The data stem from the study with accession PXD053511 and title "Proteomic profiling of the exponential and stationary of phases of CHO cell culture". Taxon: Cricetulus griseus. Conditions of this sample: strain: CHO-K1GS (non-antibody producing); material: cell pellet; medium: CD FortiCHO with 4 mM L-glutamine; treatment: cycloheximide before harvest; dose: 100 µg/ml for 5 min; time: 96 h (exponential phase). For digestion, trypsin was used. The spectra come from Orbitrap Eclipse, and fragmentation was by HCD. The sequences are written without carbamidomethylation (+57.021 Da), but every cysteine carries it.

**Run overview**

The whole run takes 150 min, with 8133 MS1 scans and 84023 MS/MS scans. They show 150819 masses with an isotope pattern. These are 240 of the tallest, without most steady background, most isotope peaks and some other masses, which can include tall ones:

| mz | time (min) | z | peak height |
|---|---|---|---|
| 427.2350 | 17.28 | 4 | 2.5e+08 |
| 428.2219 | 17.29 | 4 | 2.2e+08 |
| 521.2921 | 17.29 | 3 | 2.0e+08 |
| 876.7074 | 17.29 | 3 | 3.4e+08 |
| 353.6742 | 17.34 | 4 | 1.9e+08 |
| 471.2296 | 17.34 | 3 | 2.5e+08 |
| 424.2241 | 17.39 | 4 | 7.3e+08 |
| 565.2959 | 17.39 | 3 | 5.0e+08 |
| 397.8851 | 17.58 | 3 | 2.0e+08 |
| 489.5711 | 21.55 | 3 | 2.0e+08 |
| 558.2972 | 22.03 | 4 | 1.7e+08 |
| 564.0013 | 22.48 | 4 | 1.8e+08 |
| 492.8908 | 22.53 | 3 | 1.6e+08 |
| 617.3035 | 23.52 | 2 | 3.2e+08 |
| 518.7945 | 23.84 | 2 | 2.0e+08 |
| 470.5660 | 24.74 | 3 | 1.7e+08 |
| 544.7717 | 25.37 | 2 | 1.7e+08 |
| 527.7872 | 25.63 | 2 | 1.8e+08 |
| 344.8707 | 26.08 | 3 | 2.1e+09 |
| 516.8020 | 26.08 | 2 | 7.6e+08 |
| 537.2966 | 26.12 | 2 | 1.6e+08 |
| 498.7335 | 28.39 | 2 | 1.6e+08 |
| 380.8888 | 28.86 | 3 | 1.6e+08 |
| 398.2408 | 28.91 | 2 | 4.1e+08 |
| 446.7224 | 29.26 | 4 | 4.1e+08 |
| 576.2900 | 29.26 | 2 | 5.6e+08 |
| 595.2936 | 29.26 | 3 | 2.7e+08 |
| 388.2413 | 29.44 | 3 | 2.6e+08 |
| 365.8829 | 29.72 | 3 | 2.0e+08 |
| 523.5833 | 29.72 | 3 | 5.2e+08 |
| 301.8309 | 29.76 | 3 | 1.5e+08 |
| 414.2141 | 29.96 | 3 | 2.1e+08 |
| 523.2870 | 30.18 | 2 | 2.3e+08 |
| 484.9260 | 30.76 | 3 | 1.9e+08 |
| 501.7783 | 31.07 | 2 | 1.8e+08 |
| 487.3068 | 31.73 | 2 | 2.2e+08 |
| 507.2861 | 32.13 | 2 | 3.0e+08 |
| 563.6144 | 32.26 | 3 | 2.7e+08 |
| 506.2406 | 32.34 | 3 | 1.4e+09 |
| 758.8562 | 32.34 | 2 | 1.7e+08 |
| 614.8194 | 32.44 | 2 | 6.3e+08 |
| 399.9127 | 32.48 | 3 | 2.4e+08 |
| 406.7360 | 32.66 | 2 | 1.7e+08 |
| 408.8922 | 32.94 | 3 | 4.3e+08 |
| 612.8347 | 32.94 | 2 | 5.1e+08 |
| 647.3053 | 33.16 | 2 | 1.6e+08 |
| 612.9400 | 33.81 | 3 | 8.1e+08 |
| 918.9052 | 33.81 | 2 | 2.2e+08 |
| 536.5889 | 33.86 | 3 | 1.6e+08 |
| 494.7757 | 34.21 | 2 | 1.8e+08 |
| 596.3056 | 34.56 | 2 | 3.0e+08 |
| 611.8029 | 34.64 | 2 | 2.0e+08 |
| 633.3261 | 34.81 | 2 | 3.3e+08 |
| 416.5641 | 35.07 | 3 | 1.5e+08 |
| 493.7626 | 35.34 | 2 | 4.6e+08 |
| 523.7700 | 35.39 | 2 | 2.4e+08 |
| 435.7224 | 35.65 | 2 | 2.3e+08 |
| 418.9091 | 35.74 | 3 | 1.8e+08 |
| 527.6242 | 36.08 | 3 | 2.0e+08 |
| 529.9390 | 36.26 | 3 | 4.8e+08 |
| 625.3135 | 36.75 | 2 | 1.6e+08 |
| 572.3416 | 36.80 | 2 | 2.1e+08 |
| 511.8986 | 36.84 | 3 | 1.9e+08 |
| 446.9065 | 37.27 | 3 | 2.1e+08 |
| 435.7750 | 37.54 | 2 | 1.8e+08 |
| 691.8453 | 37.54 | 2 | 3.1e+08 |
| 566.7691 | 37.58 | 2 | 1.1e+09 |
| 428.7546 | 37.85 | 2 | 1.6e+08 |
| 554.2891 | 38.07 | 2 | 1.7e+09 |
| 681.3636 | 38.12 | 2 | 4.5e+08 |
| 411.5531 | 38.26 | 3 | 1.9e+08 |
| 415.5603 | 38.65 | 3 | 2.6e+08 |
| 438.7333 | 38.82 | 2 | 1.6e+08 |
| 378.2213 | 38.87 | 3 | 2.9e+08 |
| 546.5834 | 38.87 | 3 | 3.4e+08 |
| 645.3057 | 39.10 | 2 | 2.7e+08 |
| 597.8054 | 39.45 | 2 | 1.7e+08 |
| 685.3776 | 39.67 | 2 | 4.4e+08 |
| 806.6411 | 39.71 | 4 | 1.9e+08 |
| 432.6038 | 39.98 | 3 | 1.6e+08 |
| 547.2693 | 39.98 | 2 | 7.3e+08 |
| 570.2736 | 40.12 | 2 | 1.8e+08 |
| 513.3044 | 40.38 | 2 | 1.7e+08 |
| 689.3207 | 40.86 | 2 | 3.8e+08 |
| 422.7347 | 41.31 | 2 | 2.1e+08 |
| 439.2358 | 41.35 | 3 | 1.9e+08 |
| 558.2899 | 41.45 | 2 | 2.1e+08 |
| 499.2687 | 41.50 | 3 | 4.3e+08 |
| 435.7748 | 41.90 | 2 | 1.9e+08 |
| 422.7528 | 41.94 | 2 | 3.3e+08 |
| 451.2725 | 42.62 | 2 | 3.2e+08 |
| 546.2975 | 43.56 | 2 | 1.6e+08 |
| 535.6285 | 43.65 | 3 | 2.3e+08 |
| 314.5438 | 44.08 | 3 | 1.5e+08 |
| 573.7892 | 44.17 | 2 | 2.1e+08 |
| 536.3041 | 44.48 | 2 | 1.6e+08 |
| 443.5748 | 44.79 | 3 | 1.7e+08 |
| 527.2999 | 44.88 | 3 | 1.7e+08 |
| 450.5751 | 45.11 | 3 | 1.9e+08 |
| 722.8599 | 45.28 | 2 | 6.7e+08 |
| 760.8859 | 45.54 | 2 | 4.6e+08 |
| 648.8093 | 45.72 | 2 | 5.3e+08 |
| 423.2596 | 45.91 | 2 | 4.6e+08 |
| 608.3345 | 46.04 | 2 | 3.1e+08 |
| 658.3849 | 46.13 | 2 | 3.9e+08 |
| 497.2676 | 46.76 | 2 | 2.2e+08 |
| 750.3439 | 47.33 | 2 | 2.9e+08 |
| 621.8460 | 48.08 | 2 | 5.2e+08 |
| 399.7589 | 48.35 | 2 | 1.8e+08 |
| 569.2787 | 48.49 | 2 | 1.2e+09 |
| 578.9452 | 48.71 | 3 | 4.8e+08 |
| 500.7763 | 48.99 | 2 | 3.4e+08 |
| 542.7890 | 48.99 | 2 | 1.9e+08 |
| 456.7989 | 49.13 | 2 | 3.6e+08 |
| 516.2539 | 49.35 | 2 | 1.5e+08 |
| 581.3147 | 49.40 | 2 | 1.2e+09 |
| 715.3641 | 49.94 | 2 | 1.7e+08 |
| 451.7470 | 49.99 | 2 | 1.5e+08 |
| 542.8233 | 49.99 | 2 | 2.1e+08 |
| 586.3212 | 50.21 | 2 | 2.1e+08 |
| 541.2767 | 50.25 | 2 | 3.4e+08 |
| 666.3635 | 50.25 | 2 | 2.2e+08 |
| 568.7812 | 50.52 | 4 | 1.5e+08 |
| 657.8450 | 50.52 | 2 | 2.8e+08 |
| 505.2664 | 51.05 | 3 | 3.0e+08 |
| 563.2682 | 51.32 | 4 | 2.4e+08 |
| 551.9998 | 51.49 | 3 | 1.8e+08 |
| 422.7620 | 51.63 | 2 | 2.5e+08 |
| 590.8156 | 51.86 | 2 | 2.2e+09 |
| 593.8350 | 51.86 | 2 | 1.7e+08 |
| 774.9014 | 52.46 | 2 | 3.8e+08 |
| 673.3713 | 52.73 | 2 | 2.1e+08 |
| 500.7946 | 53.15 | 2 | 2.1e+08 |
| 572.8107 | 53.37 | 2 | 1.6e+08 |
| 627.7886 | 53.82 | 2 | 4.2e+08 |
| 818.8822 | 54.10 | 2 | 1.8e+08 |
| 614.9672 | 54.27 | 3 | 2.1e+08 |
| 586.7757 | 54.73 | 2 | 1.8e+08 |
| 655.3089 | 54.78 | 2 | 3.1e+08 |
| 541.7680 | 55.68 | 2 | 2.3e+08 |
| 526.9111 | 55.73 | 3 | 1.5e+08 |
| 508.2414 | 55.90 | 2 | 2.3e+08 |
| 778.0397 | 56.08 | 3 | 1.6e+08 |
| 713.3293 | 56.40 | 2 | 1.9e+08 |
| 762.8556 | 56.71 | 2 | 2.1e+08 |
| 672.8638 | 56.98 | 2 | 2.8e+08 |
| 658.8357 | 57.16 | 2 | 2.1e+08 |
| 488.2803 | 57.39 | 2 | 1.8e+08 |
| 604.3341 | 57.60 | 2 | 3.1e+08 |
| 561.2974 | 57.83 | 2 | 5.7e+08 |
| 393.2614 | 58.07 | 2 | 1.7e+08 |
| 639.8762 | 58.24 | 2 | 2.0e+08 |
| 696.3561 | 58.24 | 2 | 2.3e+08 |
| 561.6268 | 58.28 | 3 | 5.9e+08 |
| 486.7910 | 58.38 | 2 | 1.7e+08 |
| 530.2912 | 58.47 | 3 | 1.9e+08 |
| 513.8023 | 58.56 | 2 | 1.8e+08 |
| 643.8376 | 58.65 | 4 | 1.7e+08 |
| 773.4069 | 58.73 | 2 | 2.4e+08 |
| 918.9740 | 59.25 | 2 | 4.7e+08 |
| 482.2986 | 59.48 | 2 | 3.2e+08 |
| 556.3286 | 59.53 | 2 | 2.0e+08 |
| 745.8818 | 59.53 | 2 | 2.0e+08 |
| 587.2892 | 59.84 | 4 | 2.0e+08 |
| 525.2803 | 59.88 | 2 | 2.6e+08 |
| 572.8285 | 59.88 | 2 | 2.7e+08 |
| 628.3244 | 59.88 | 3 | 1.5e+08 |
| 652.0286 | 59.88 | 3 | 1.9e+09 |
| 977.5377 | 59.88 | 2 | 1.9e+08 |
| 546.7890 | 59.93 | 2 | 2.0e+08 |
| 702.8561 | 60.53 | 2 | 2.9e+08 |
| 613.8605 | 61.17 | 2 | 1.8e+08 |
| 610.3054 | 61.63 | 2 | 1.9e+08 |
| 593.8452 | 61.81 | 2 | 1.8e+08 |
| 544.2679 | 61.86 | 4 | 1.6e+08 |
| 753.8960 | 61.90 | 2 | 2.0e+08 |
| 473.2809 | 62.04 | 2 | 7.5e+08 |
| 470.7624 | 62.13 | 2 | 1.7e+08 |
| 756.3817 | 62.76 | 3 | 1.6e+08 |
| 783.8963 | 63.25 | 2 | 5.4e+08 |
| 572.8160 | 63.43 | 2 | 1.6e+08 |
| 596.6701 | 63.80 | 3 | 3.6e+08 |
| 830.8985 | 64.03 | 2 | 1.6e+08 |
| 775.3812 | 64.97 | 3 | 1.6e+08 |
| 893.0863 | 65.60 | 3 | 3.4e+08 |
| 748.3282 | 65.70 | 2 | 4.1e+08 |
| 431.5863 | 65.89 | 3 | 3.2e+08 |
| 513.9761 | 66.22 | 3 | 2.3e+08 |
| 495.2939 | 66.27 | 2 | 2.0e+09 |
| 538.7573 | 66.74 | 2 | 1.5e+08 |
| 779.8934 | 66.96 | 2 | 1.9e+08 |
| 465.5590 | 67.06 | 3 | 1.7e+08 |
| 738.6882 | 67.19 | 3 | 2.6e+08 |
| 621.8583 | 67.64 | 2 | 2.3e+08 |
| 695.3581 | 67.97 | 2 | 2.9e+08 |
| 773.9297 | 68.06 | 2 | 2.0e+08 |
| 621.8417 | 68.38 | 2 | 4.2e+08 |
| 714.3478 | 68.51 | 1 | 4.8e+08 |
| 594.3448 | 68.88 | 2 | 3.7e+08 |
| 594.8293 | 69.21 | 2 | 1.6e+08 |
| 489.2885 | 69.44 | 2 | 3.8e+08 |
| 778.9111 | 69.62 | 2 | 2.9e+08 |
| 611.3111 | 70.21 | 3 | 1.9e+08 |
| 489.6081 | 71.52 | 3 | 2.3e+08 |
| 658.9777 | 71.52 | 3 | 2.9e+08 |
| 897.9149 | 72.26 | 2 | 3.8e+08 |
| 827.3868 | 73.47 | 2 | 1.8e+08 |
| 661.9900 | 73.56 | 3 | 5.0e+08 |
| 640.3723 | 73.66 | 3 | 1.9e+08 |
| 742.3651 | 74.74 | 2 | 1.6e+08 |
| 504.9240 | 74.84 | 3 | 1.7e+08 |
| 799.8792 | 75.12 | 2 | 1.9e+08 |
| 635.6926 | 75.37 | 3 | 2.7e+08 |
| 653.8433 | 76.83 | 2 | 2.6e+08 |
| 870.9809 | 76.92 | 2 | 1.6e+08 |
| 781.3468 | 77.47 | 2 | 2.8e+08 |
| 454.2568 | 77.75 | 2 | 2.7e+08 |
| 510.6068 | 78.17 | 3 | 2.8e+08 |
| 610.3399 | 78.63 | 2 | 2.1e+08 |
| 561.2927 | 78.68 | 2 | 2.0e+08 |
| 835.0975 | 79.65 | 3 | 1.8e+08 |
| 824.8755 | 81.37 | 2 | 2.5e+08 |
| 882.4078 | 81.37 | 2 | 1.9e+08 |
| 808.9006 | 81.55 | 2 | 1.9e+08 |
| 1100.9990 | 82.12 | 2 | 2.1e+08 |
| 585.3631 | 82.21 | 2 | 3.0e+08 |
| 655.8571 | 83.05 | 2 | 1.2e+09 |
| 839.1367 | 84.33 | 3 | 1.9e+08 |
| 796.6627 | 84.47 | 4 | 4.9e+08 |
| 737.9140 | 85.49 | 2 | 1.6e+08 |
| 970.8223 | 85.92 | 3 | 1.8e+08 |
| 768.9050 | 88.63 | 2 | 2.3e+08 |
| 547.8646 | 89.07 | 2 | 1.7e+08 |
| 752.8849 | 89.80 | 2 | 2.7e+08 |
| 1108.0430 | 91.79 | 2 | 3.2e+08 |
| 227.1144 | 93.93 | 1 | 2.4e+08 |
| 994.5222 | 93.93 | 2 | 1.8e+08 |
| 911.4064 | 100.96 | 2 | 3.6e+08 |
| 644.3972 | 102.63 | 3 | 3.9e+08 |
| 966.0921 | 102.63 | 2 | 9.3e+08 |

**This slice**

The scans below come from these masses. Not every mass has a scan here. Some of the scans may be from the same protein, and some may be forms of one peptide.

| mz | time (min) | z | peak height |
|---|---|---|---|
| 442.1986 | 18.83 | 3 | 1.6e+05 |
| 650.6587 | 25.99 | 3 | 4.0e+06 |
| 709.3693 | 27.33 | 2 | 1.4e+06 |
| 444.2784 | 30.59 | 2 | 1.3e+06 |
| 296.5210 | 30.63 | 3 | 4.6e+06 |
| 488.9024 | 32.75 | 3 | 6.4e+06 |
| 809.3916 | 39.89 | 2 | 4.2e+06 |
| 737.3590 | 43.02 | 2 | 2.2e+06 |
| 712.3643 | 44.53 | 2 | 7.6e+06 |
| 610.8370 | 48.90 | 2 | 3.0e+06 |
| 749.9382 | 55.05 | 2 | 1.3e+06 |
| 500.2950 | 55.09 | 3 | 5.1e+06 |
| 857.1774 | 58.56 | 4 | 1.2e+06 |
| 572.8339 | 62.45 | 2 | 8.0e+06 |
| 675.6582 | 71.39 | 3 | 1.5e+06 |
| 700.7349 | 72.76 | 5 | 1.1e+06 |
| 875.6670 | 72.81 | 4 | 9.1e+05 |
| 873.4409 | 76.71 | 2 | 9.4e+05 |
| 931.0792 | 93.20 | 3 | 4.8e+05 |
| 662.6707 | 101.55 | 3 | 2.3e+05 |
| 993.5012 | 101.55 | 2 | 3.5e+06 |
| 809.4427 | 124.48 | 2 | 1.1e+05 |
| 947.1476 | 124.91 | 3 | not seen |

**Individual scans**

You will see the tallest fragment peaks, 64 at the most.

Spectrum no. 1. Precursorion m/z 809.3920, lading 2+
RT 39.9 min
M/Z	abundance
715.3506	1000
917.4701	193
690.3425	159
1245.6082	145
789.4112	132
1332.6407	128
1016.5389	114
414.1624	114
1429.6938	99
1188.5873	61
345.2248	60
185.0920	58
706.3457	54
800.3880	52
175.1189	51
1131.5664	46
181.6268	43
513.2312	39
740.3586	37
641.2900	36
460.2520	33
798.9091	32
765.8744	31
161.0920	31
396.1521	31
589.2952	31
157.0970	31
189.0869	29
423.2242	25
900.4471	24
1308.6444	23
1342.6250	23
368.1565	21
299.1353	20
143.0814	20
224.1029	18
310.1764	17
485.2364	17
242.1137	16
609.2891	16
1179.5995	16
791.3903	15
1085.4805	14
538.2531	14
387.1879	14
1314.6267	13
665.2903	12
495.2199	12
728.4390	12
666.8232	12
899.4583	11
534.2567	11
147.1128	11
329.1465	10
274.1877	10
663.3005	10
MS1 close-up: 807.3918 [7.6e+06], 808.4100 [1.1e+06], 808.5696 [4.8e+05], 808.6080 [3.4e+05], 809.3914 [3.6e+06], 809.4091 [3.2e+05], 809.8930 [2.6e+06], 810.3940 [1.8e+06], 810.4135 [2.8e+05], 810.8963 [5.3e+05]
Assigned peaks:
175.12: y1 +R
274.19: y2 +V
345.22: y3 +A
460.25: y4 +D
589.30: y5 +E
690.34: y6 +T
789.41: y7 +V
917.47: y8 +Q
1016.54: y9 +V
1131.57: y10 +D
1188.59: y11 +G
1245.61: y12 +G
1332.64: y13 +S
666.82: y13^2+
1429.69: y14 +P
715.35: y14^2+
765.87: y15^2+ +T
189.09: b2 +ST
899.46: y8-H2O
900.45: y8-NH3
1314.63: y13-H2O
706.35: y14-H2O^2+
161.09: a2
800.39: precursor-H2O^2+
157.10: PS-CO internal
185.09: PS internal
224.10: PSG-H2O internal
242.11: PSG internal
299.14: PSGG internal
329.15: GGDV internal
414.16: PSGGD internal
513.23: PSGGDV internal
Best match: STPSGGDVQVTEDAVR [near certain, 99%]
Source protein: Transcription initiation factor IIF subunit alpha (Gtf2f1, G3HCK7)

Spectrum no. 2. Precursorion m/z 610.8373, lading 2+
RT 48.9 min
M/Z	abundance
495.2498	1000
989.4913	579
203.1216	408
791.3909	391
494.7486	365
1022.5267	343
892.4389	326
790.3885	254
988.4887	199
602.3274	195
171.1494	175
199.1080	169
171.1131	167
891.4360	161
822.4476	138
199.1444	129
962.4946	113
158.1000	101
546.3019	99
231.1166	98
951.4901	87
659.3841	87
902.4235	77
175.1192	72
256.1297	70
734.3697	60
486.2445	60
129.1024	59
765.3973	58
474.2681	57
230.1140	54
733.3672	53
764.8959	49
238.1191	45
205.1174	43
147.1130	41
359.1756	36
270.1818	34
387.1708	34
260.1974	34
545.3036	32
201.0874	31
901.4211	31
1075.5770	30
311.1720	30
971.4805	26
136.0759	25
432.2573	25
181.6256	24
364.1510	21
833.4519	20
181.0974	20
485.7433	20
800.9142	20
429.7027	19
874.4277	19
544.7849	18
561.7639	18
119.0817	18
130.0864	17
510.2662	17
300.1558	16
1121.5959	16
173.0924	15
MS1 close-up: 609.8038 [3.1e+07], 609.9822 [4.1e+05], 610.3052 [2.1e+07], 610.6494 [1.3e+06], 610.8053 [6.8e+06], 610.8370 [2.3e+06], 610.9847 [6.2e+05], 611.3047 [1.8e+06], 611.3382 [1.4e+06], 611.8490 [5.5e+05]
Assigned peaks:
175.12: y1 +R
432.26: y4 +GTV
546.30: y5 +N
659.38: y6 +L
822.45: y7 +Y
951.49: y8 +E
1022.53: y9 +A
1121.60: y10 +V
199.14: b2 +VV
270.18: b3 +A
171.15: a2
602.33: precursor-NH3^2+
300.16: VAE internal
364.15: AEY internal
136.08: imm. Y
Best match: VVAEYLNGTVR [near certain, 99%]
Source protein: Large ribosomal subunit protein mL43 (Mrpl43, A0A3L7HY73)
Looks chimeric with: MVPTGMGAGLER (2+, m/z 609.80): b2 231.12, y4 474.27, y5 545.30, y7 733.37, y8 790.39, y9 891.44, y10 988.49

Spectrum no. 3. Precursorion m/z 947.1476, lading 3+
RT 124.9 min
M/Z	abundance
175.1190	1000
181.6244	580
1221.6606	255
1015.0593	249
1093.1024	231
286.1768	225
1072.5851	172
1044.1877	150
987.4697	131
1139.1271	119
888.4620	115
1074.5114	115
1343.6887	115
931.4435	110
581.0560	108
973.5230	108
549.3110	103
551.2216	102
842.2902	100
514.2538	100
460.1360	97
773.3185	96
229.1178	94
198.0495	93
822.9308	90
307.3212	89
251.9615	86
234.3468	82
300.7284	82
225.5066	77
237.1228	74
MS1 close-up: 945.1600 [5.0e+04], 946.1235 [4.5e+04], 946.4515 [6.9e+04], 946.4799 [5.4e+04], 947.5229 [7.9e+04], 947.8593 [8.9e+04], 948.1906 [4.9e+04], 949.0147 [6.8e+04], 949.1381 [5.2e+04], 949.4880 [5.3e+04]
Assigned peaks: none
Best match: no confident match

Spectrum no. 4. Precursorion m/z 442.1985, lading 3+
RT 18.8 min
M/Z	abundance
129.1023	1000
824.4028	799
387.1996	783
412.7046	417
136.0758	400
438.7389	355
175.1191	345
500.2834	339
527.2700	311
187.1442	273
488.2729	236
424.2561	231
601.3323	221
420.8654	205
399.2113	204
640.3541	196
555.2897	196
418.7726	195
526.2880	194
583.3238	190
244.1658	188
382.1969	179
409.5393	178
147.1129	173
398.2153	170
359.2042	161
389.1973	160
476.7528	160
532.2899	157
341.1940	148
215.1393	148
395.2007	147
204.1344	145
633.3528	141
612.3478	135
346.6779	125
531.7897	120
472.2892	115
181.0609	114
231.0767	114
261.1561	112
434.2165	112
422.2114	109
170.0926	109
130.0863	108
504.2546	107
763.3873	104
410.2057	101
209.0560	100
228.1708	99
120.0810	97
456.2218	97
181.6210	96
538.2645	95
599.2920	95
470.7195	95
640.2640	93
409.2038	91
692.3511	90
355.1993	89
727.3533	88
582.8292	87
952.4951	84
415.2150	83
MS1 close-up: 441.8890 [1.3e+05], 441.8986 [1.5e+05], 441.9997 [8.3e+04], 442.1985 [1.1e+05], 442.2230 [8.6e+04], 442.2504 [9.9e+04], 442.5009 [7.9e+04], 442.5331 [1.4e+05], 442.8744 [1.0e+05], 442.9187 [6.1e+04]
Assigned peaks:
147.11: y1 +K
204.13: y2 +G
261.16: y3 +G
398.22: y4 +H
612.35: y6 +TL
422.21: y8^2+ +AC
129.10: y1-H2O
130.09: y1-NH3
470.72: y9-NH3^2+
420.87: precursor-CH4SO^3+
136.08: imm. Y
Best match: M(+15.99)GYNACTLHGGK [very likely, 90%]
Source protein: Probable ATP-dependent RNA helicase DDX23 (Ddx23, G3I6K0)
Looks chimeric with: RTEITIVKPQESAHR (4+, m/z 442.00): y1 175.12, b3 387.20, b4 500.28, y5 599.29, b5 601.33, y6 727.35, y7 824.40, y8 952.50

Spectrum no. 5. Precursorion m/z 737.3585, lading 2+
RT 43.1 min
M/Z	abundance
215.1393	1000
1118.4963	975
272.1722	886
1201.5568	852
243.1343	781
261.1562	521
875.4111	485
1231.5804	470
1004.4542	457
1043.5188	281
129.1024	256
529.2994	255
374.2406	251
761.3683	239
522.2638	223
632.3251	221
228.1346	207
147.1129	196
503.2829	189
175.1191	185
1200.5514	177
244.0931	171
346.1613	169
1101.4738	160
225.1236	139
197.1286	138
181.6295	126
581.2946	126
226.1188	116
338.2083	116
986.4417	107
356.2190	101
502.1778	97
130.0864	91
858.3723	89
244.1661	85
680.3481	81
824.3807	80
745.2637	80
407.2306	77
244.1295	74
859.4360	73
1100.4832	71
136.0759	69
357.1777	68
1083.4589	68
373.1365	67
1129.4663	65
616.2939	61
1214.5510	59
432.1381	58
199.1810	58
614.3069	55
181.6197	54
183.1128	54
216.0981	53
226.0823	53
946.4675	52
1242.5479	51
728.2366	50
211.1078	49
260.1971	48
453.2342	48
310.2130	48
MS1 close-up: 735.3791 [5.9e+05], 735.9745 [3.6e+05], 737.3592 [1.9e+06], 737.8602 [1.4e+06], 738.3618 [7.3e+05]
Assigned peaks:
147.11: y1 +K
261.16: y2 +N
374.24: y3 +I
503.28: y4 +E
632.33: y5 +E
761.37: y6 +E
875.41: y7 +N
1004.45: y8 +E
1118.50: y9 +N
1231.58: y10 +L
616.29: y10^2+
243.13: b2 +EL
356.22: b3 +L
1100.48: b9
129.10: y1-H2O
130.09: y1-NH3
244.13: y2-NH3
986.44: y8-H2O
1101.47: y9-NH3
1214.55: y10-NH3
225.12: b2-H2O
338.21: b3-H2O
453.23: b4-NH3
581.29: b5-H2O
824.38: b7-H2O
1083.46: b9-NH3
215.14: a2
216.10: NE-CO internal
226.08: NE-H2O internal
228.13: LN internal
244.09: NE internal
357.18: LNE internal
373.14: ENE internal
502.18: ENEE internal
Best match: ELLNENEEEINK [near certain, 99%]
Source protein: Kinetochore protein NDC80 (Ndc80, G3HXF9)

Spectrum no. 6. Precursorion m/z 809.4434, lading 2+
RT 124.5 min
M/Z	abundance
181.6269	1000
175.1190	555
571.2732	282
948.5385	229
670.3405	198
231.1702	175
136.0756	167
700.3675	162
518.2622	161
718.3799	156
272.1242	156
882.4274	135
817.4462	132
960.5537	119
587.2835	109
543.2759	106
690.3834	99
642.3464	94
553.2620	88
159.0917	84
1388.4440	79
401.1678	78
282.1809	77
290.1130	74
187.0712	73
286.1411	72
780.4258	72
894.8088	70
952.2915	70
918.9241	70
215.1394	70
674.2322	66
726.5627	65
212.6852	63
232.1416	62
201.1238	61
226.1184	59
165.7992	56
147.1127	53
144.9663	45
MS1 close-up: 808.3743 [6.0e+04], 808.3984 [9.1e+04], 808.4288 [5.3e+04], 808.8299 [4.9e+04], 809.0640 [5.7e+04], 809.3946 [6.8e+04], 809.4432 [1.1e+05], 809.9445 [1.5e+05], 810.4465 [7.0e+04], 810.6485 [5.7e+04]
Assigned peaks:
231.17: y2 +VL
948.54: y9
272.12: b3 +DGV
401.17: b4 +E
571.27: b6 +GL
670.34: b7 +V
553.26: b6-H2O
543.28: a6
642.35: a7
286.14: GVE internal
518.26: PVGYT internal
136.08: imm. Y
Best match: DGVEGLVPVGYTSLVL [very likely, 90%]
Source protein: RUN and SH3 domain containing 1 (Rusc1, A0A8C2LMR7)

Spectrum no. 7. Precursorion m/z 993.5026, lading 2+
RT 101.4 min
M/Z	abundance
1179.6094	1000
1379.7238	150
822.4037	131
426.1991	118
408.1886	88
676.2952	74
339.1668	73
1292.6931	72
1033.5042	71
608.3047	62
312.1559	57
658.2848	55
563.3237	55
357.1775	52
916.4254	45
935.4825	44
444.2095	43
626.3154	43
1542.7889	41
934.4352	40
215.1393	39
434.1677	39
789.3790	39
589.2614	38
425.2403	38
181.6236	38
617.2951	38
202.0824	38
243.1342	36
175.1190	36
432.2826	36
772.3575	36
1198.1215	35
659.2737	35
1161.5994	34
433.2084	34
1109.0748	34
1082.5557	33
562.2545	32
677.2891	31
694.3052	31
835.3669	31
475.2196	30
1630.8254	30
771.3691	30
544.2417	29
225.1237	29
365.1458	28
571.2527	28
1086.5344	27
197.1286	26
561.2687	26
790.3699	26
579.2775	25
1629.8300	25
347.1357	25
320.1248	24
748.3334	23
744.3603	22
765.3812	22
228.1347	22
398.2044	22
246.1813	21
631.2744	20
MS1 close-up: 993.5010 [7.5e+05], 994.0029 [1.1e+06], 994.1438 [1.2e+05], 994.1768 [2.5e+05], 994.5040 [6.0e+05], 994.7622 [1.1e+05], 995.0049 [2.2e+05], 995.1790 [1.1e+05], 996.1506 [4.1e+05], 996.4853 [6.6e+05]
Assigned peaks:
246.18: y2 +VK
432.28: y4 +SV
563.32: y5 +M
765.38: y7 +SD
822.40: y8 +G
935.48: y9 +L
1082.56: y10 +F
1179.61: y11 +P
1292.69: y12 +I
1379.72: y13 +S
1542.79: y14 +Y
1629.83: y15 +S
243.13: b2 +EL
357.18: b3 +N
444.21: b4 +S
694.31: b6 +YS
1161.60: y11-H2O
225.12: b2-H2O
339.17: b3-H2O
426.20: b4-H2O
589.26: b5-H2O
676.30: b6-H2O
789.38: b7-H2O
790.37: b7-NH3
1033.50: b9-H2O
215.14: a2
202.08: NS internal
228.13: LN internal
347.14: NSY-H2O internal
365.15: NSY internal
617.30: PFLGSD internal
1630.83: y15 M+1
Best match: ELNSYSIPFLGSDMSVVK [near certain, 99%]
Source protein: Saccharopine dehydrogenase-like oxidoreductase (Sccpdh, A0A3L7HIG1)

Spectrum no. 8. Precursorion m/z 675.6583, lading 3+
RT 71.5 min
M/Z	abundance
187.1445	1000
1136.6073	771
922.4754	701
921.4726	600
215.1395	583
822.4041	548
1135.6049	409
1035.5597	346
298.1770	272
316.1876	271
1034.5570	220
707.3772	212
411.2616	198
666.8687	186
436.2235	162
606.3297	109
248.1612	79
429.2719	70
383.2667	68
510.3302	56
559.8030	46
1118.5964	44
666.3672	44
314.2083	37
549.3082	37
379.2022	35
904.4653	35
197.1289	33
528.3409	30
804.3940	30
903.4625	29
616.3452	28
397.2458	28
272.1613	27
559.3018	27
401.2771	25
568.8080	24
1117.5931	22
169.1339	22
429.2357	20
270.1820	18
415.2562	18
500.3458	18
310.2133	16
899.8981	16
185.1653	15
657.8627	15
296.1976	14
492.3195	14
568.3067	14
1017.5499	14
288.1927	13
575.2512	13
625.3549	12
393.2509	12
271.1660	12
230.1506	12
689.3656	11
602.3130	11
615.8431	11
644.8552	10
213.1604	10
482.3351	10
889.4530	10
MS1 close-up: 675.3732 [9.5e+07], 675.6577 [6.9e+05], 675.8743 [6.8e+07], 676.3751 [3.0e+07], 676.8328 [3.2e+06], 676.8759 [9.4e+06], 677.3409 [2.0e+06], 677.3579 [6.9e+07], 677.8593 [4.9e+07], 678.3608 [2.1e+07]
Assigned peaks: none
Best match: not identified
Some peaks fit a peptide that may have been co-isolated: TLTIVDTGIGMTK (2+, m/z 675.37): b2 215.14, y2 248.16, b3 316.19, y3 379.20, b4 429.27, y4 436.22, b5 528.34, y5 549.31, y6 606.33, y7 707.38, y8 822.40, y9 921.47, y10 1034.56, y11 1135.60

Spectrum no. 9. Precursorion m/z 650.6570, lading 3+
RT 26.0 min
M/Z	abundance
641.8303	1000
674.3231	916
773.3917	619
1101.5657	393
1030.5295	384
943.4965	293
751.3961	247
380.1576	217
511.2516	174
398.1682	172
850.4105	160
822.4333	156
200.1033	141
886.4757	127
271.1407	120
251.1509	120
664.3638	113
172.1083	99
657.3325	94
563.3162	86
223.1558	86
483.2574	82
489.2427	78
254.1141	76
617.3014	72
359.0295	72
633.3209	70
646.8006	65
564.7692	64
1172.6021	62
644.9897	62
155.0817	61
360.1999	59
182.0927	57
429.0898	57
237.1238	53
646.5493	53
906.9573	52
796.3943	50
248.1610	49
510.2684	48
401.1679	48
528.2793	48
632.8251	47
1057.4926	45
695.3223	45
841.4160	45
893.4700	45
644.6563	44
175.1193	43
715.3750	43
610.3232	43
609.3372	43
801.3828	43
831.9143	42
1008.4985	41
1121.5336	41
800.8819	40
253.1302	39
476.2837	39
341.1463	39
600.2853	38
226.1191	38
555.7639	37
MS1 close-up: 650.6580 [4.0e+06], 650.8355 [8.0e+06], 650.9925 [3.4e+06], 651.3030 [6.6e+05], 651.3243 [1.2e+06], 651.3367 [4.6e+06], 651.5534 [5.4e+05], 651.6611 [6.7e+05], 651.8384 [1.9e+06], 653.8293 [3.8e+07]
Assigned peaks:
175.12: y1 +R
476.28: y4 +STL
563.32: y5 +S
664.36: y6 +T
751.40: y7 +S
822.43: y8 +A
893.47: y9 +A
1008.50: y10 +D
657.33: b7
841.42: b9 +PS
1057.49: b11 +TD
564.77: b12^2+ +A
600.29: b13^2+ +A
555.76: b12-H2O^2+
644.66: precursor-H2O^3+
644.99: precursor-H2O^3+ M+1
Best match: GTSRPGTPSTDAASTSSTLR [near certain, 99%]
Source protein: Transcription initiation factor IIF subunit alpha (Gtf2f1, G3HCK7)
Looks chimeric with: QAASGLVGQENAR (2+, m/z 650.84): b2 200.10, b3 271.14, y3 360.20, y4 489.24, b6 528.28, y5 617.30, y6 674.32, y7 773.39, y8 886.48, y9 943.50, y10 1030.53, y11 1101.57, y12 1172.60

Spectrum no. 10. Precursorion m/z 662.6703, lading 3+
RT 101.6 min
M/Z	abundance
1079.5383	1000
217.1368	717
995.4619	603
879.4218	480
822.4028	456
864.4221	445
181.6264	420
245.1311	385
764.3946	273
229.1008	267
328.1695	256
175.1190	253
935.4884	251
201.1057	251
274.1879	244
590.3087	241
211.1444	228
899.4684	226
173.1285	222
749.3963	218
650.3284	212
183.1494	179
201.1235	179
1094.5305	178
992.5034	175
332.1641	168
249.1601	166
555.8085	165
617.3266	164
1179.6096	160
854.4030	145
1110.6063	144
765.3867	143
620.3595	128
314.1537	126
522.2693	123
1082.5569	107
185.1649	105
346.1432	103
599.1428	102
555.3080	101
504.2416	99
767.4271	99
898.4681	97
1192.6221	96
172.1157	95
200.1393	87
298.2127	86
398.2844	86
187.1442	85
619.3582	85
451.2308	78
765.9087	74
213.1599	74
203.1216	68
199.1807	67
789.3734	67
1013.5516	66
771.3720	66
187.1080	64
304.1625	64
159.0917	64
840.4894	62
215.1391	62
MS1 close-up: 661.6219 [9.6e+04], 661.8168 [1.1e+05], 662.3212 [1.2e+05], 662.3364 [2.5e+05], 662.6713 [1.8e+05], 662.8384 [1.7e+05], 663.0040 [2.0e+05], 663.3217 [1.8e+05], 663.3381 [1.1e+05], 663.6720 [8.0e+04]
The same neutral mass as scan 7, in a different charge state and at about the same time. Shared peaks include scan 7's y7, y8, y9, y10 and y11.
Assigned peaks:
173.13: y3^2+ +VVK
765.39: y7
822.40: y8 +G
935.49: y9 +L
1082.56: y10 +F
1179.61: y11 +P
590.31: y11^2+
789.37: b7-H2O
215.14: a2
Best match: ELNSYSIPFLGSDMSVVK [very likely, 90%]
Source protein: Saccharopine dehydrogenase-like oxidoreductase (Sccpdh, A0A3L7HIG1)
Looks chimeric with: MLSLDFLDDVR (2+, m/z 662.34): y1 175.12, b2 245.13, y2 274.19, b3 332.16, y4 504.24, y5 617.33, y6 764.39, y7 879.42, y8 992.50, y9 1079.54, y10 1192.62

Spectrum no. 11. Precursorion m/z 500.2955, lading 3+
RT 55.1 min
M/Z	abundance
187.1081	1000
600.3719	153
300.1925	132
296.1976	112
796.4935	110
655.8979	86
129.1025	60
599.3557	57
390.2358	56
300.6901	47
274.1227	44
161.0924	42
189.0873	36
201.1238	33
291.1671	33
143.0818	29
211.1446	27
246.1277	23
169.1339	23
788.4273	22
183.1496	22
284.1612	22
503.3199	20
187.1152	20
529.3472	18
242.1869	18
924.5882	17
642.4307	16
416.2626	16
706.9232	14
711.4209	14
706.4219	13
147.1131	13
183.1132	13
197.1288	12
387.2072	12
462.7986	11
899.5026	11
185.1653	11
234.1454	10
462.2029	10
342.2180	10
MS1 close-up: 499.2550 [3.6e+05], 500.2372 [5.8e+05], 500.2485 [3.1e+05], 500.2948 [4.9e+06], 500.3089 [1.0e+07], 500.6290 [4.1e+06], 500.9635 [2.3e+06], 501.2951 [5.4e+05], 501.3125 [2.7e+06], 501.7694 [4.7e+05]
Assigned peaks:
147.11: y1 +K
234.15: y2 +S
291.17: y3 +G
390.24: y4 +V
503.32: y5 +I
600.37: y6 +P
300.69: y6^2+
796.49: y8 +PV
924.59: y9 +K
462.80: y9^2+
599.36: y11^2+ +CL
655.90: y12^2+ +L
706.42: y13^2+ +T
189.09: b2 +ST
462.20: b4 +LC
899.50: b8
129.10: y1-H2O
187.11: y4-NH3^2+
284.16: b3-H2O
161.09: a2
169.13: PV-CO internal
183.15: PI-CO internal
197.13: PV internal
211.14: PI internal
242.19: LK internal
246.13: LC-CO internal
274.12: LC internal
387.21: LCL internal
706.92: y13^2+ M+1
Best match: STLCLKPVPIVGSK [near certain, 99%]
Source protein: Saccharopine dehydrogenase-like oxidoreductase (Sccpdh, A0A3L7HIG1)

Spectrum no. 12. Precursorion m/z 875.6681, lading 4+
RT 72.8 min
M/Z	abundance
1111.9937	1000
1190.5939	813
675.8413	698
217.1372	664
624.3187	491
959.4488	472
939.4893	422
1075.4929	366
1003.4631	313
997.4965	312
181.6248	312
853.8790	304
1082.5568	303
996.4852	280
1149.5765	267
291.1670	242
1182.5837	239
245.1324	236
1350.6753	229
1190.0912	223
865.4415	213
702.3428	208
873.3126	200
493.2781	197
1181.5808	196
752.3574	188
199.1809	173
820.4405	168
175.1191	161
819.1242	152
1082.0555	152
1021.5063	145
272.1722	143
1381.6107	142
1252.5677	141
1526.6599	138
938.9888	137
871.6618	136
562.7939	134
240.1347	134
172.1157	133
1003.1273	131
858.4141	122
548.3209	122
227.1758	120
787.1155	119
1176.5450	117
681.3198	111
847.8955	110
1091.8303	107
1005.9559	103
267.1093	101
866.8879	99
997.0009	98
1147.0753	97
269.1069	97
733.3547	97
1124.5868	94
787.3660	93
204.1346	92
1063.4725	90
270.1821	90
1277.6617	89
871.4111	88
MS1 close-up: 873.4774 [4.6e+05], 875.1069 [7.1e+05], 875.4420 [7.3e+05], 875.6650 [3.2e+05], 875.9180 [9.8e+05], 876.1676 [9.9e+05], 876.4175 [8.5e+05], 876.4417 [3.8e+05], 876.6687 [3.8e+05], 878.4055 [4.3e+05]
Assigned peaks:
204.13: y2 +GK
291.17: y3 +S
681.32: y6 +NFE
752.36: y7 +A
865.44: y8 +L
996.49: y9 +M
1124.59: y10 +K
562.79: y10^2+
1350.68: y12 +PE
675.84: y12^2+
733.35: y13^2+ +D
1005.96: y18^2+
1063.47: y19^2+ +D
1111.99: y20^2+ +P
959.45: y26^3+
1003.13: y27^3+ +M
1091.83: y29^3+ +EH
819.12: y29^4+
227.18: b2 +IL
493.28: b4 +EH
624.32: b5 +M
820.44: b7 +PV
1021.51: b9 +SN
1149.58: b10 +Q
1277.66: b11 +K
1075.49: b19^2+
199.18: a2
871.41: precursor-NH3^4+
217.14: ML-CO internal
245.13: ML internal
267.11: EH internal
269.11: HM internal
871.66: precursor-NH3^4+ M+1
997.50: y9 M+1
1003.46: y27^3+ M+1
Best match: ILEHMPVSNQKPDTDEAEDPEKMLANFESGK [near certain, 99%]
Source protein: Probable ATP-dependent RNA helicase DDX23 (Ddx23, G3I6K0)

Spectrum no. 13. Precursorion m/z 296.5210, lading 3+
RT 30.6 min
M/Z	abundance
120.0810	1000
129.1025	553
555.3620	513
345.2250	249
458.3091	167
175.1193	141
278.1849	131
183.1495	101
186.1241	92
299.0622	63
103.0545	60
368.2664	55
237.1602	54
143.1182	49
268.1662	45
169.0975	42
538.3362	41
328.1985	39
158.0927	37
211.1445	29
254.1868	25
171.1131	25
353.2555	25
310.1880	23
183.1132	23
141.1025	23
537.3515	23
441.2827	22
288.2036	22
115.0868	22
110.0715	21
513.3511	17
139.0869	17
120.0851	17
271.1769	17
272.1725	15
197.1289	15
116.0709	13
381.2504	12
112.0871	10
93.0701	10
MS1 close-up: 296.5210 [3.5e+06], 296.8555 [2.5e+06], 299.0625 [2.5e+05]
Assigned peaks:
175.12: y1 +R
288.20: y2 +I
345.23: y3 +G
458.31: y4 +L
555.36: y5 +P
278.18: y5^2+
158.09: y1-NH3
271.18: y2-NH3
328.20: y3-NH3
441.28: y4-NH3
538.34: y5-NH3
143.12: LG-CO internal
171.11: LG internal
183.15: PL-CO internal
186.12: GK internal
211.14: PL internal
268.17: PLG internal
381.25: PLGI internal
112.09: imm. R-NH3
120.08: imm. F
Best match: FGKPLGIR [near certain, 99%]
Source protein: Probable ATP-dependent RNA helicase DDX23 (Ddx23, G3I6K0)

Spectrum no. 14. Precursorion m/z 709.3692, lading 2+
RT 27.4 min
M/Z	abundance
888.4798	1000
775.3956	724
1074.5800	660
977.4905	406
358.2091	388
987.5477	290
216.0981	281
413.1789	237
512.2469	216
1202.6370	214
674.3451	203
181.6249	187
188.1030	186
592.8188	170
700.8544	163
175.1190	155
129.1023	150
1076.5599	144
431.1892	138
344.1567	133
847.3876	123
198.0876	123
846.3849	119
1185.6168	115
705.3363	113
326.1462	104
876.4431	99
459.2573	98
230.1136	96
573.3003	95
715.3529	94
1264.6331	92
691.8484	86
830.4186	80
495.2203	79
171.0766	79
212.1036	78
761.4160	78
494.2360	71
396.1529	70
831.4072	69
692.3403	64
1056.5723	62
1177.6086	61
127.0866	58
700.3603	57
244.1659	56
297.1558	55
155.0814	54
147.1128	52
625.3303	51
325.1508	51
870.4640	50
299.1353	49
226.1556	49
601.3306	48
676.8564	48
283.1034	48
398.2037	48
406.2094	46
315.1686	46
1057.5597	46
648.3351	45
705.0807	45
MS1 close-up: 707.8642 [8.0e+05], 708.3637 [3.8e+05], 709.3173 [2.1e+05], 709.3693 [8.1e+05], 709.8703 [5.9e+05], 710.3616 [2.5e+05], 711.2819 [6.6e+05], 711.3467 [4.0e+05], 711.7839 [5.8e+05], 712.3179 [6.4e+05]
Assigned peaks:
147.11: y1 +K
358.21: y3 +PN
459.26: y4 +T
573.30: y5 +N
674.35: y6 +T
775.40: y7 +T
888.48: y8 +I
987.55: y9 +V
1074.58: y10 +S
1202.64: y11 +Q
216.10: b2 +NT
344.16: b3 +Q
431.19: b4 +S
129.10: y1-H2O
870.46: y8-H2O
1056.57: y10-H2O
1057.56: y10-NH3
1185.62: y11-NH3
592.82: y11-H2O^2+
198.09: b2-H2O
326.15: b3-H2O
413.18: b4-H2O
512.25: b5-H2O
625.33: b6-H2O
188.10: a2
700.36: precursor-H2O^2+
700.85: precursor-NH3^2+
212.10: PN internal
230.11: TQ internal
297.16: QSV-H2O internal
315.17: QSV internal
Best match: NTQSVITTNTPNK [near certain, 99%]
Source protein: Integrator complex subunit 2 (Ints2, A0A061I0S4)

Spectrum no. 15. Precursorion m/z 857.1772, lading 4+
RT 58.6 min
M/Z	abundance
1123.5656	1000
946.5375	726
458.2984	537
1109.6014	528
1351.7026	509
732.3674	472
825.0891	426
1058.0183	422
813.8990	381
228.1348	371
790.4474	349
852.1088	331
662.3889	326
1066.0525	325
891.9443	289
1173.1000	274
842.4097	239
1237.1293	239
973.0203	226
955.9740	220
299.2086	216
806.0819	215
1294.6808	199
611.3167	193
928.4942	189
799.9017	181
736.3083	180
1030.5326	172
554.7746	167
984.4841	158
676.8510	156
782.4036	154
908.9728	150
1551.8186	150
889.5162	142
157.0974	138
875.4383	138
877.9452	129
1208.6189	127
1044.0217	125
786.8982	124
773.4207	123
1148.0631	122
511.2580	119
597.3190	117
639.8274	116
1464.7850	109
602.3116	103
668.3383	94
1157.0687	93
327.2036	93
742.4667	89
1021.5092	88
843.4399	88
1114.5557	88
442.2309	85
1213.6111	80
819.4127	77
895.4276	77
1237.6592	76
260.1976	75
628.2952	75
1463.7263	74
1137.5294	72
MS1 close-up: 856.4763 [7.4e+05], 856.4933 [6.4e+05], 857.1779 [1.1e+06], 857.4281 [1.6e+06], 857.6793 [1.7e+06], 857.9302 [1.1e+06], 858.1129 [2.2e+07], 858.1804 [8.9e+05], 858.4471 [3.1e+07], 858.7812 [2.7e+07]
Assigned peaks:
260.20: y2 +LK
786.90: y14^2+
843.44: y15^2+ +L
928.49: y17^2+ +GL
955.97: b18^2+
Best match: ETAEQDRPSQNNTVGLLGQTDAPEVTREELK [toss-up, 60%]; something else [toss-up, 40%]
Source protein: Integrator complex subunit 2 (Ints2, A0A061I0S4), if the peptide is right
Looks chimeric with: VGAVDADKHQSLGGQYGVQGFPTIK (3+, m/z 858.11): b2 157.10, b3 228.13, b4 327.20, b5 442.23, y4 458.30, b7 628.30, y6 662.39, y7 790.45, y8 889.52, y9 946.54, b10 1021.51, y10 1109.60, y11 1237.66, y12 1294.68, y13 1351.70, b15 1463.73, y14 1464.79, y15 1551.82

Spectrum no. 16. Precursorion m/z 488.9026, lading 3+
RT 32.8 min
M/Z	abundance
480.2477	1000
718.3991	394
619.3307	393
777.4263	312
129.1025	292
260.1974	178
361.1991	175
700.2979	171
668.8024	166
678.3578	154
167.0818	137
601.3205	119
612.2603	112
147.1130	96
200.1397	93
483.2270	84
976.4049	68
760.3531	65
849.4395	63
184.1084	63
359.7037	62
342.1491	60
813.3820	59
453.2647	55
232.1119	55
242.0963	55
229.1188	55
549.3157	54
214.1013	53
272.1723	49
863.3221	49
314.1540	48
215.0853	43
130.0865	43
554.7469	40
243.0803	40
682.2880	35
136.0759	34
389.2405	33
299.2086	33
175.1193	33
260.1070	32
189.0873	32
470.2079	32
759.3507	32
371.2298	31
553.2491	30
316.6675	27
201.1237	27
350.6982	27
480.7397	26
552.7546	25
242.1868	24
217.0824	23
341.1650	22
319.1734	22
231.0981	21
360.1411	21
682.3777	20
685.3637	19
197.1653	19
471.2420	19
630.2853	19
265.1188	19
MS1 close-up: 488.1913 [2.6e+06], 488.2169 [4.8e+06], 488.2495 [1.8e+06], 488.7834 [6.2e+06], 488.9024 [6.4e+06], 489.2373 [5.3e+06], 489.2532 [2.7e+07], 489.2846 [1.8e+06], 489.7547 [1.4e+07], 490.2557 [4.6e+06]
Assigned peaks:
175.12: y1 +R
361.20: y2 +W
316.67: y4^2+ +RD
554.75: y8^2+
612.26: y9^2+ +D
668.80: y10^2+ +L
242.19: b2 +KL
552.75: b9^2+
483.23: precursor-NH3^3+
Best match: KLDEMTDRDWR [very likely, 90%]
Source protein: Probable ATP-dependent RNA helicase DDX23 (Ddx23, G3I6K0)
Looks chimeric with: QMVETELK (2+, m/z 489.25): y1 147.11, b2 260.11, y2 260.20, y3 389.24, y5 619.33, y6 718.40, y7 849.44

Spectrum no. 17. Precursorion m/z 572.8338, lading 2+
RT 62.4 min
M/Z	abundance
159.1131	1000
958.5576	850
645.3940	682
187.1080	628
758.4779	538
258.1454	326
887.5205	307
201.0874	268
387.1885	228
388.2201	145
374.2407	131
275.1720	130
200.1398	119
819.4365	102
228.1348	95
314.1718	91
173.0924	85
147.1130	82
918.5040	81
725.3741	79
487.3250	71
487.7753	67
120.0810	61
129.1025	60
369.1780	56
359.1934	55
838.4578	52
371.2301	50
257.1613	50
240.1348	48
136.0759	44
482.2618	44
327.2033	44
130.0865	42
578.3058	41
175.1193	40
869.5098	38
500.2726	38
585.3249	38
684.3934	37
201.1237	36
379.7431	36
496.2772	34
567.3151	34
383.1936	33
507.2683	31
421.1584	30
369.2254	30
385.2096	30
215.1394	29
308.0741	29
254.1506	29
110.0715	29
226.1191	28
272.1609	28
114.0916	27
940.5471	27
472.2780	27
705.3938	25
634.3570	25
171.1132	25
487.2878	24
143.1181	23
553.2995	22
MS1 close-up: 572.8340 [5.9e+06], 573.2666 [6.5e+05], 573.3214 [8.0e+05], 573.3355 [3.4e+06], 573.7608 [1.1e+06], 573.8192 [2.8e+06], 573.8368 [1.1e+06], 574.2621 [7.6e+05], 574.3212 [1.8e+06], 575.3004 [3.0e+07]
Assigned peaks:
147.11: y1 +K
275.17: y2 +Q
374.24: y3 +V
487.33: y4 +L
645.39: y6 +AS
758.48: y7 +I
379.74: y7^2+
887.52: y8 +E
958.56: y9 +A
187.11: b2 +SV
258.15: b3 +A
387.19: b4 +E
500.27: b5 +I
129.10: y1-H2O
130.09: y1-NH3
257.16: y2-H2O
371.23: y7-NH3^2+
869.51: y8-H2O
940.55: y9-H2O
240.13: b3-H2O
369.18: b4-H2O
482.26: b5-H2O
553.30: b6-H2O
159.11: a2
359.19: a4
472.28: a5
143.12: VA-CO internal
171.11: VA internal
173.09: AE-CO internal
201.09: AE internal
201.12: SL internal
254.15: IAS-H2O internal
272.16: IAS internal
314.17: AEI internal
385.21: AEIA internal
Best match: SVAEIASLVQK [near certain, 99%]
Source protein: Large ribosomal subunit protein mL43 (Mrpl43, A0A3L7HY73)
Looks chimeric with: NLVNAFVPSGK (2+, m/z 573.32): b2 228.13, b3 327.20, y4 388.22, y5 487.29, y6 634.36, y7 705.39, y8 819.44, y9 918.50

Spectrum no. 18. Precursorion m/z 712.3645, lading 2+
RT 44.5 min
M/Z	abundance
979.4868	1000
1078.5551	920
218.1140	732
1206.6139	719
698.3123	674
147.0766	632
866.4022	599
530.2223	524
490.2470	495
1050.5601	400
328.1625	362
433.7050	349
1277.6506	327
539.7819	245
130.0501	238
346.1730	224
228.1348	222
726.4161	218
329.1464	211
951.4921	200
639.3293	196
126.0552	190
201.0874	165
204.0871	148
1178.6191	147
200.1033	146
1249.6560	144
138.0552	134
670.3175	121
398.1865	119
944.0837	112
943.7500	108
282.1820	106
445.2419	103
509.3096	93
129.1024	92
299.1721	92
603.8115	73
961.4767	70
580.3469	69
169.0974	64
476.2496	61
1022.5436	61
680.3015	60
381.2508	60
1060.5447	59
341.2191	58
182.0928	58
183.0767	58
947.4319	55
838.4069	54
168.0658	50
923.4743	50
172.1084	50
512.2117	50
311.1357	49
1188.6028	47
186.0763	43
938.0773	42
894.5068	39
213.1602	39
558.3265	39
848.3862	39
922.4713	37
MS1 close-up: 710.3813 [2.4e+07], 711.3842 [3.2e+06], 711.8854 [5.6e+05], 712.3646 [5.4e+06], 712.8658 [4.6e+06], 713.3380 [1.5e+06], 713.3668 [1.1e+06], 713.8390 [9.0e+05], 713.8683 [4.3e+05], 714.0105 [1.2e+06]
Assigned peaks:
147.08: y1 +Q
218.11: y2 +A
346.17: y3 +Q
445.24: y4 +V
558.33: y5 +L
726.42: y7 +PA
894.51: y9 +PA
530.22: b4
698.31: b6 +PA
398.19: b7^2+ +P
866.40: b8 +A
433.71: b8^2+
979.49: b9 +L
490.25: b9^2+
1078.56: b10 +V
539.78: b10^2+
1206.61: b11 +Q
603.81: b11^2+
1277.65: b12 +A
639.33: b12^2+
130.05: y1-NH3
200.10: y2-H2O
201.09: y2-NH3
328.16: y3-H2O
329.15: y3-NH3
512.21: b4-H2O
680.30: b6-H2O
848.39: b8-H2O
961.48: b9-H2O
1060.54: b10-H2O
1188.60: b11-H2O
670.32: a6
838.41: a8
951.49: a9
1050.56: a10
1178.62: a11
1249.66: a12
169.10: PA internal
213.16: LV internal
228.13: VQ internal
282.18: PAL internal
299.17: VQA internal
341.22: LVQ internal
381.25: PALV internal
509.31: PALVQ internal
580.35: PALVQA internal
Best match: EREDPAPALVQAQ [near certain, 99%]
Source protein: Large ribosomal subunit protein mL43 (Mrpl43, A0A3L7HY73)

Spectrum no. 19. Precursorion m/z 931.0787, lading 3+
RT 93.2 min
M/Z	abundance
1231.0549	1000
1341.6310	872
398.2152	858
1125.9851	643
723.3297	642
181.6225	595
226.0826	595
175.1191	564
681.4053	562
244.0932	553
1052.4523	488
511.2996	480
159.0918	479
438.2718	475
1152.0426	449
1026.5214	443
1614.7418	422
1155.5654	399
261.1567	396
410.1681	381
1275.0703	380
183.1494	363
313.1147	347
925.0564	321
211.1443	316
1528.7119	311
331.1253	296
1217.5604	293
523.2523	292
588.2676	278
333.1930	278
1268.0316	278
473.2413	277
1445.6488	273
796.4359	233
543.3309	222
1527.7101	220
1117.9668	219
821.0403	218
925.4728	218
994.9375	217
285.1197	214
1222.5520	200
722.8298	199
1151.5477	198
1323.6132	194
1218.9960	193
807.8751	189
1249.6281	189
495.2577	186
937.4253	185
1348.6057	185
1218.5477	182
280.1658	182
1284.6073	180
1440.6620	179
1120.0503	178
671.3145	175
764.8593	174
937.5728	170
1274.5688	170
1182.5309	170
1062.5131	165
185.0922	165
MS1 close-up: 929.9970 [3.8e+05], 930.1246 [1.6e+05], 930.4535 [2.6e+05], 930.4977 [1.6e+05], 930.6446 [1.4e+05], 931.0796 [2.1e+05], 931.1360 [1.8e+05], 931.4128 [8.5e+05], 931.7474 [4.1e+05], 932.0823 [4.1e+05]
Assigned peaks:
261.16: y2 +NK
398.22: y3 +H
511.30: y4 +I
681.41: y6 +GI
796.44: y7 +D
925.47: y8 +E
1026.52: y9 +T
1155.57: y10 +E
1284.61: y11 +E
1341.63: y12 +G
671.31: y12^2+
1527.71: y13 +W
1614.74: y14 +S
807.88: y14^2+
937.43: y16^2+ +MQ
994.94: y17^2+ +D
1052.45: y18^2+ +D
1125.99: y19^2+ +F
1182.53: y20^2+ +L
1231.05: y21^2+ +P
821.04: y21^3+
1274.57: y22^2+ +S
244.09: b2 +EN
331.13: b3 +S
1323.61: y12-H2O
1222.55: y21-NH3^2+
226.08: b2-H2O
313.11: b3-H2O
410.17: b4-H2O
523.25: b5-H2O
183.15: PL-CO internal
185.09: SP internal
211.14: PL internal
473.24: PLFD internal
588.27: PLFDD internal
159.09: imm. W
1275.07: y22^2+ M+1
1528.71: y13 M+1
Best match: ENSPLFDDMQSWGEETEDGIIHNK [near certain, 99%]
Source protein: Kinetochore protein NDC80 (Ndc80, G3HXF9)

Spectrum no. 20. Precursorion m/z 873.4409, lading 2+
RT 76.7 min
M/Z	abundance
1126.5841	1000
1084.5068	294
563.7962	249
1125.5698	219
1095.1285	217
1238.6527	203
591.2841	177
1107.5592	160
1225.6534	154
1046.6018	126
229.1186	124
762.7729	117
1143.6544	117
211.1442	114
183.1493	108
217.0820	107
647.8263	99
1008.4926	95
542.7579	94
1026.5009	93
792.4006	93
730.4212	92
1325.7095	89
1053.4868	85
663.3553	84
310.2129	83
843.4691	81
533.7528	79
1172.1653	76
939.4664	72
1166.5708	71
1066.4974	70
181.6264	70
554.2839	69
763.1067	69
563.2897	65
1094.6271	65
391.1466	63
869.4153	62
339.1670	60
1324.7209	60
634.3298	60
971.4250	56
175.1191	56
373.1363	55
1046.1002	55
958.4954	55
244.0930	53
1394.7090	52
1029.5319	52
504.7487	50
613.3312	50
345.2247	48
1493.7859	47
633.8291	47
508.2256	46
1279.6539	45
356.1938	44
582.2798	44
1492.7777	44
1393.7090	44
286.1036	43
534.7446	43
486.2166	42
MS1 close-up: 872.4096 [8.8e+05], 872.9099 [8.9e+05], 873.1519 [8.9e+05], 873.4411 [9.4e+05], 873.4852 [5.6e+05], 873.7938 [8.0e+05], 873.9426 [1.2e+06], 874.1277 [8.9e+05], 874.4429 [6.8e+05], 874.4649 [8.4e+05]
Assigned peaks:
508.23: y5
356.19: b3 +LNQ
663.36: b6 +HGI
792.40: b7 +E
939.47: b8 +F
1026.50: b9 +S
1125.57: b10 +V
563.29: b10^2+
1238.65: b11 +I
229.12: y2-H2O
339.17: b3-NH3
1008.49: b9-H2O
504.75: b9-H2O^2+
1107.56: b10-H2O
554.28: b10-H2O^2+
1394.71: b13-H2O
391.15: SSSE internal
Best match: LNQHGIEFSVISSSEV [near certain, 99%]
Source protein: Saccharopine dehydrogenase-like oxidoreductase (Sccpdh, A0A3L7HIG1)

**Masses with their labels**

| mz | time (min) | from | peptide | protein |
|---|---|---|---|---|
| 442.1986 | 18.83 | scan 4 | M(+15.99)GYNACTLHGGK | Ddx23 |
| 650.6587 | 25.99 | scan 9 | GTSRPGTPSTDAASTSSTLR | Gtf2f1 |
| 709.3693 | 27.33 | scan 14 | NTQSVITTNTPNK | Ints2 |
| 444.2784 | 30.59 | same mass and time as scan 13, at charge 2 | FGKPLGIR | Ddx23 |
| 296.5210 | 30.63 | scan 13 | FGKPLGIR | Ddx23 |
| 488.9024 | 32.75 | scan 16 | KLDEMTDRDWR | Ddx23 |
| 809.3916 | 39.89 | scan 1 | STPSGGDVQVTEDAVR | Gtf2f1 |
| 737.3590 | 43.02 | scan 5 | ELLNENEEEINK | Ndc80 |
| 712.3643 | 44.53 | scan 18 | EREDPAPALVQAQ | Mrpl43 |
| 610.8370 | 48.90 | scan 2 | VVAEYLNGTVR | Mrpl43 |
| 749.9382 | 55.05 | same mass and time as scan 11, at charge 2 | STLCLKPVPIVGSK | Sccpdh |
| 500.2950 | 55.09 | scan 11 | STLCLKPVPIVGSK | Sccpdh |
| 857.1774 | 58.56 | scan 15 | ETAEQDRPSQNNTVGLLGQTDAPEVTREELK (uncertain) | Ints2, if the peptide is right |
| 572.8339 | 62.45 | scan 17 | SVAEIASLVQK | Mrpl43 |
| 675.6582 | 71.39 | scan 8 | unassigned | - |
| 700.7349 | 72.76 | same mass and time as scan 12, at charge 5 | ILEHMPVSNQKPDTDEAEDPEKMLANFESGK | Ddx23 |
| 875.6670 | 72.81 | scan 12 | ILEHMPVSNQKPDTDEAEDPEKMLANFESGK | Ddx23 |
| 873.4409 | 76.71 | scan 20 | LNQHGIEFSVISSSEV | Sccpdh |
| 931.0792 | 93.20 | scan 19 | ENSPLFDDMQSWGEETEDGIIHNK | Ndc80 |
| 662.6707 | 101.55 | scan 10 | ELNSYSIPFLGSDMSVVK | Sccpdh |
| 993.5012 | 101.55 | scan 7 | ELNSYSIPFLGSDMSVVK | Sccpdh |
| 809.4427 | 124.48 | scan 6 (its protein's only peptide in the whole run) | DGVEGLVPVGYTSLVL | Rusc1 (rests on one peptide) |
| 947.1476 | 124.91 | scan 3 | unassigned | - |

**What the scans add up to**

- Scans 1 and 9: 2 peptides of Transcription initiation factor IIF subunit alpha (Gtf2f1, G3HCK7). These scans cover residues 383-402 and 436-451 of its 508 residues.
- Scans 2, 17 and 18: 3 peptides of Large ribosomal subunit protein mL43 (Mrpl43, A0A3L7HY73). These scans cover residues 75-85, 93-103 and 147-159 of its 159 residues.
- Scans 4, 12, 13 and 16: 4 peptides of Probable ATP-dependent RNA helicase DDX23 (Ddx23, G3I6K0). These scans cover residues 360-370, 490-497, 565-595 and 686-697 of its 819 residues.
- Scans 5 and 19: 2 peptides of Kinetochore protein NDC80 (Ndc80, G3HXF9). These scans cover residues 200-223 and 463-474 of its 645 residues.
- Scans 7, 10, 11 and 20: 3 peptides of Saccharopine dehydrogenase-like oxidoreductase (Sccpdh, A0A3L7HIG1). These scans cover residues 215-228, 240-257 and 414-429 of its 429 residues.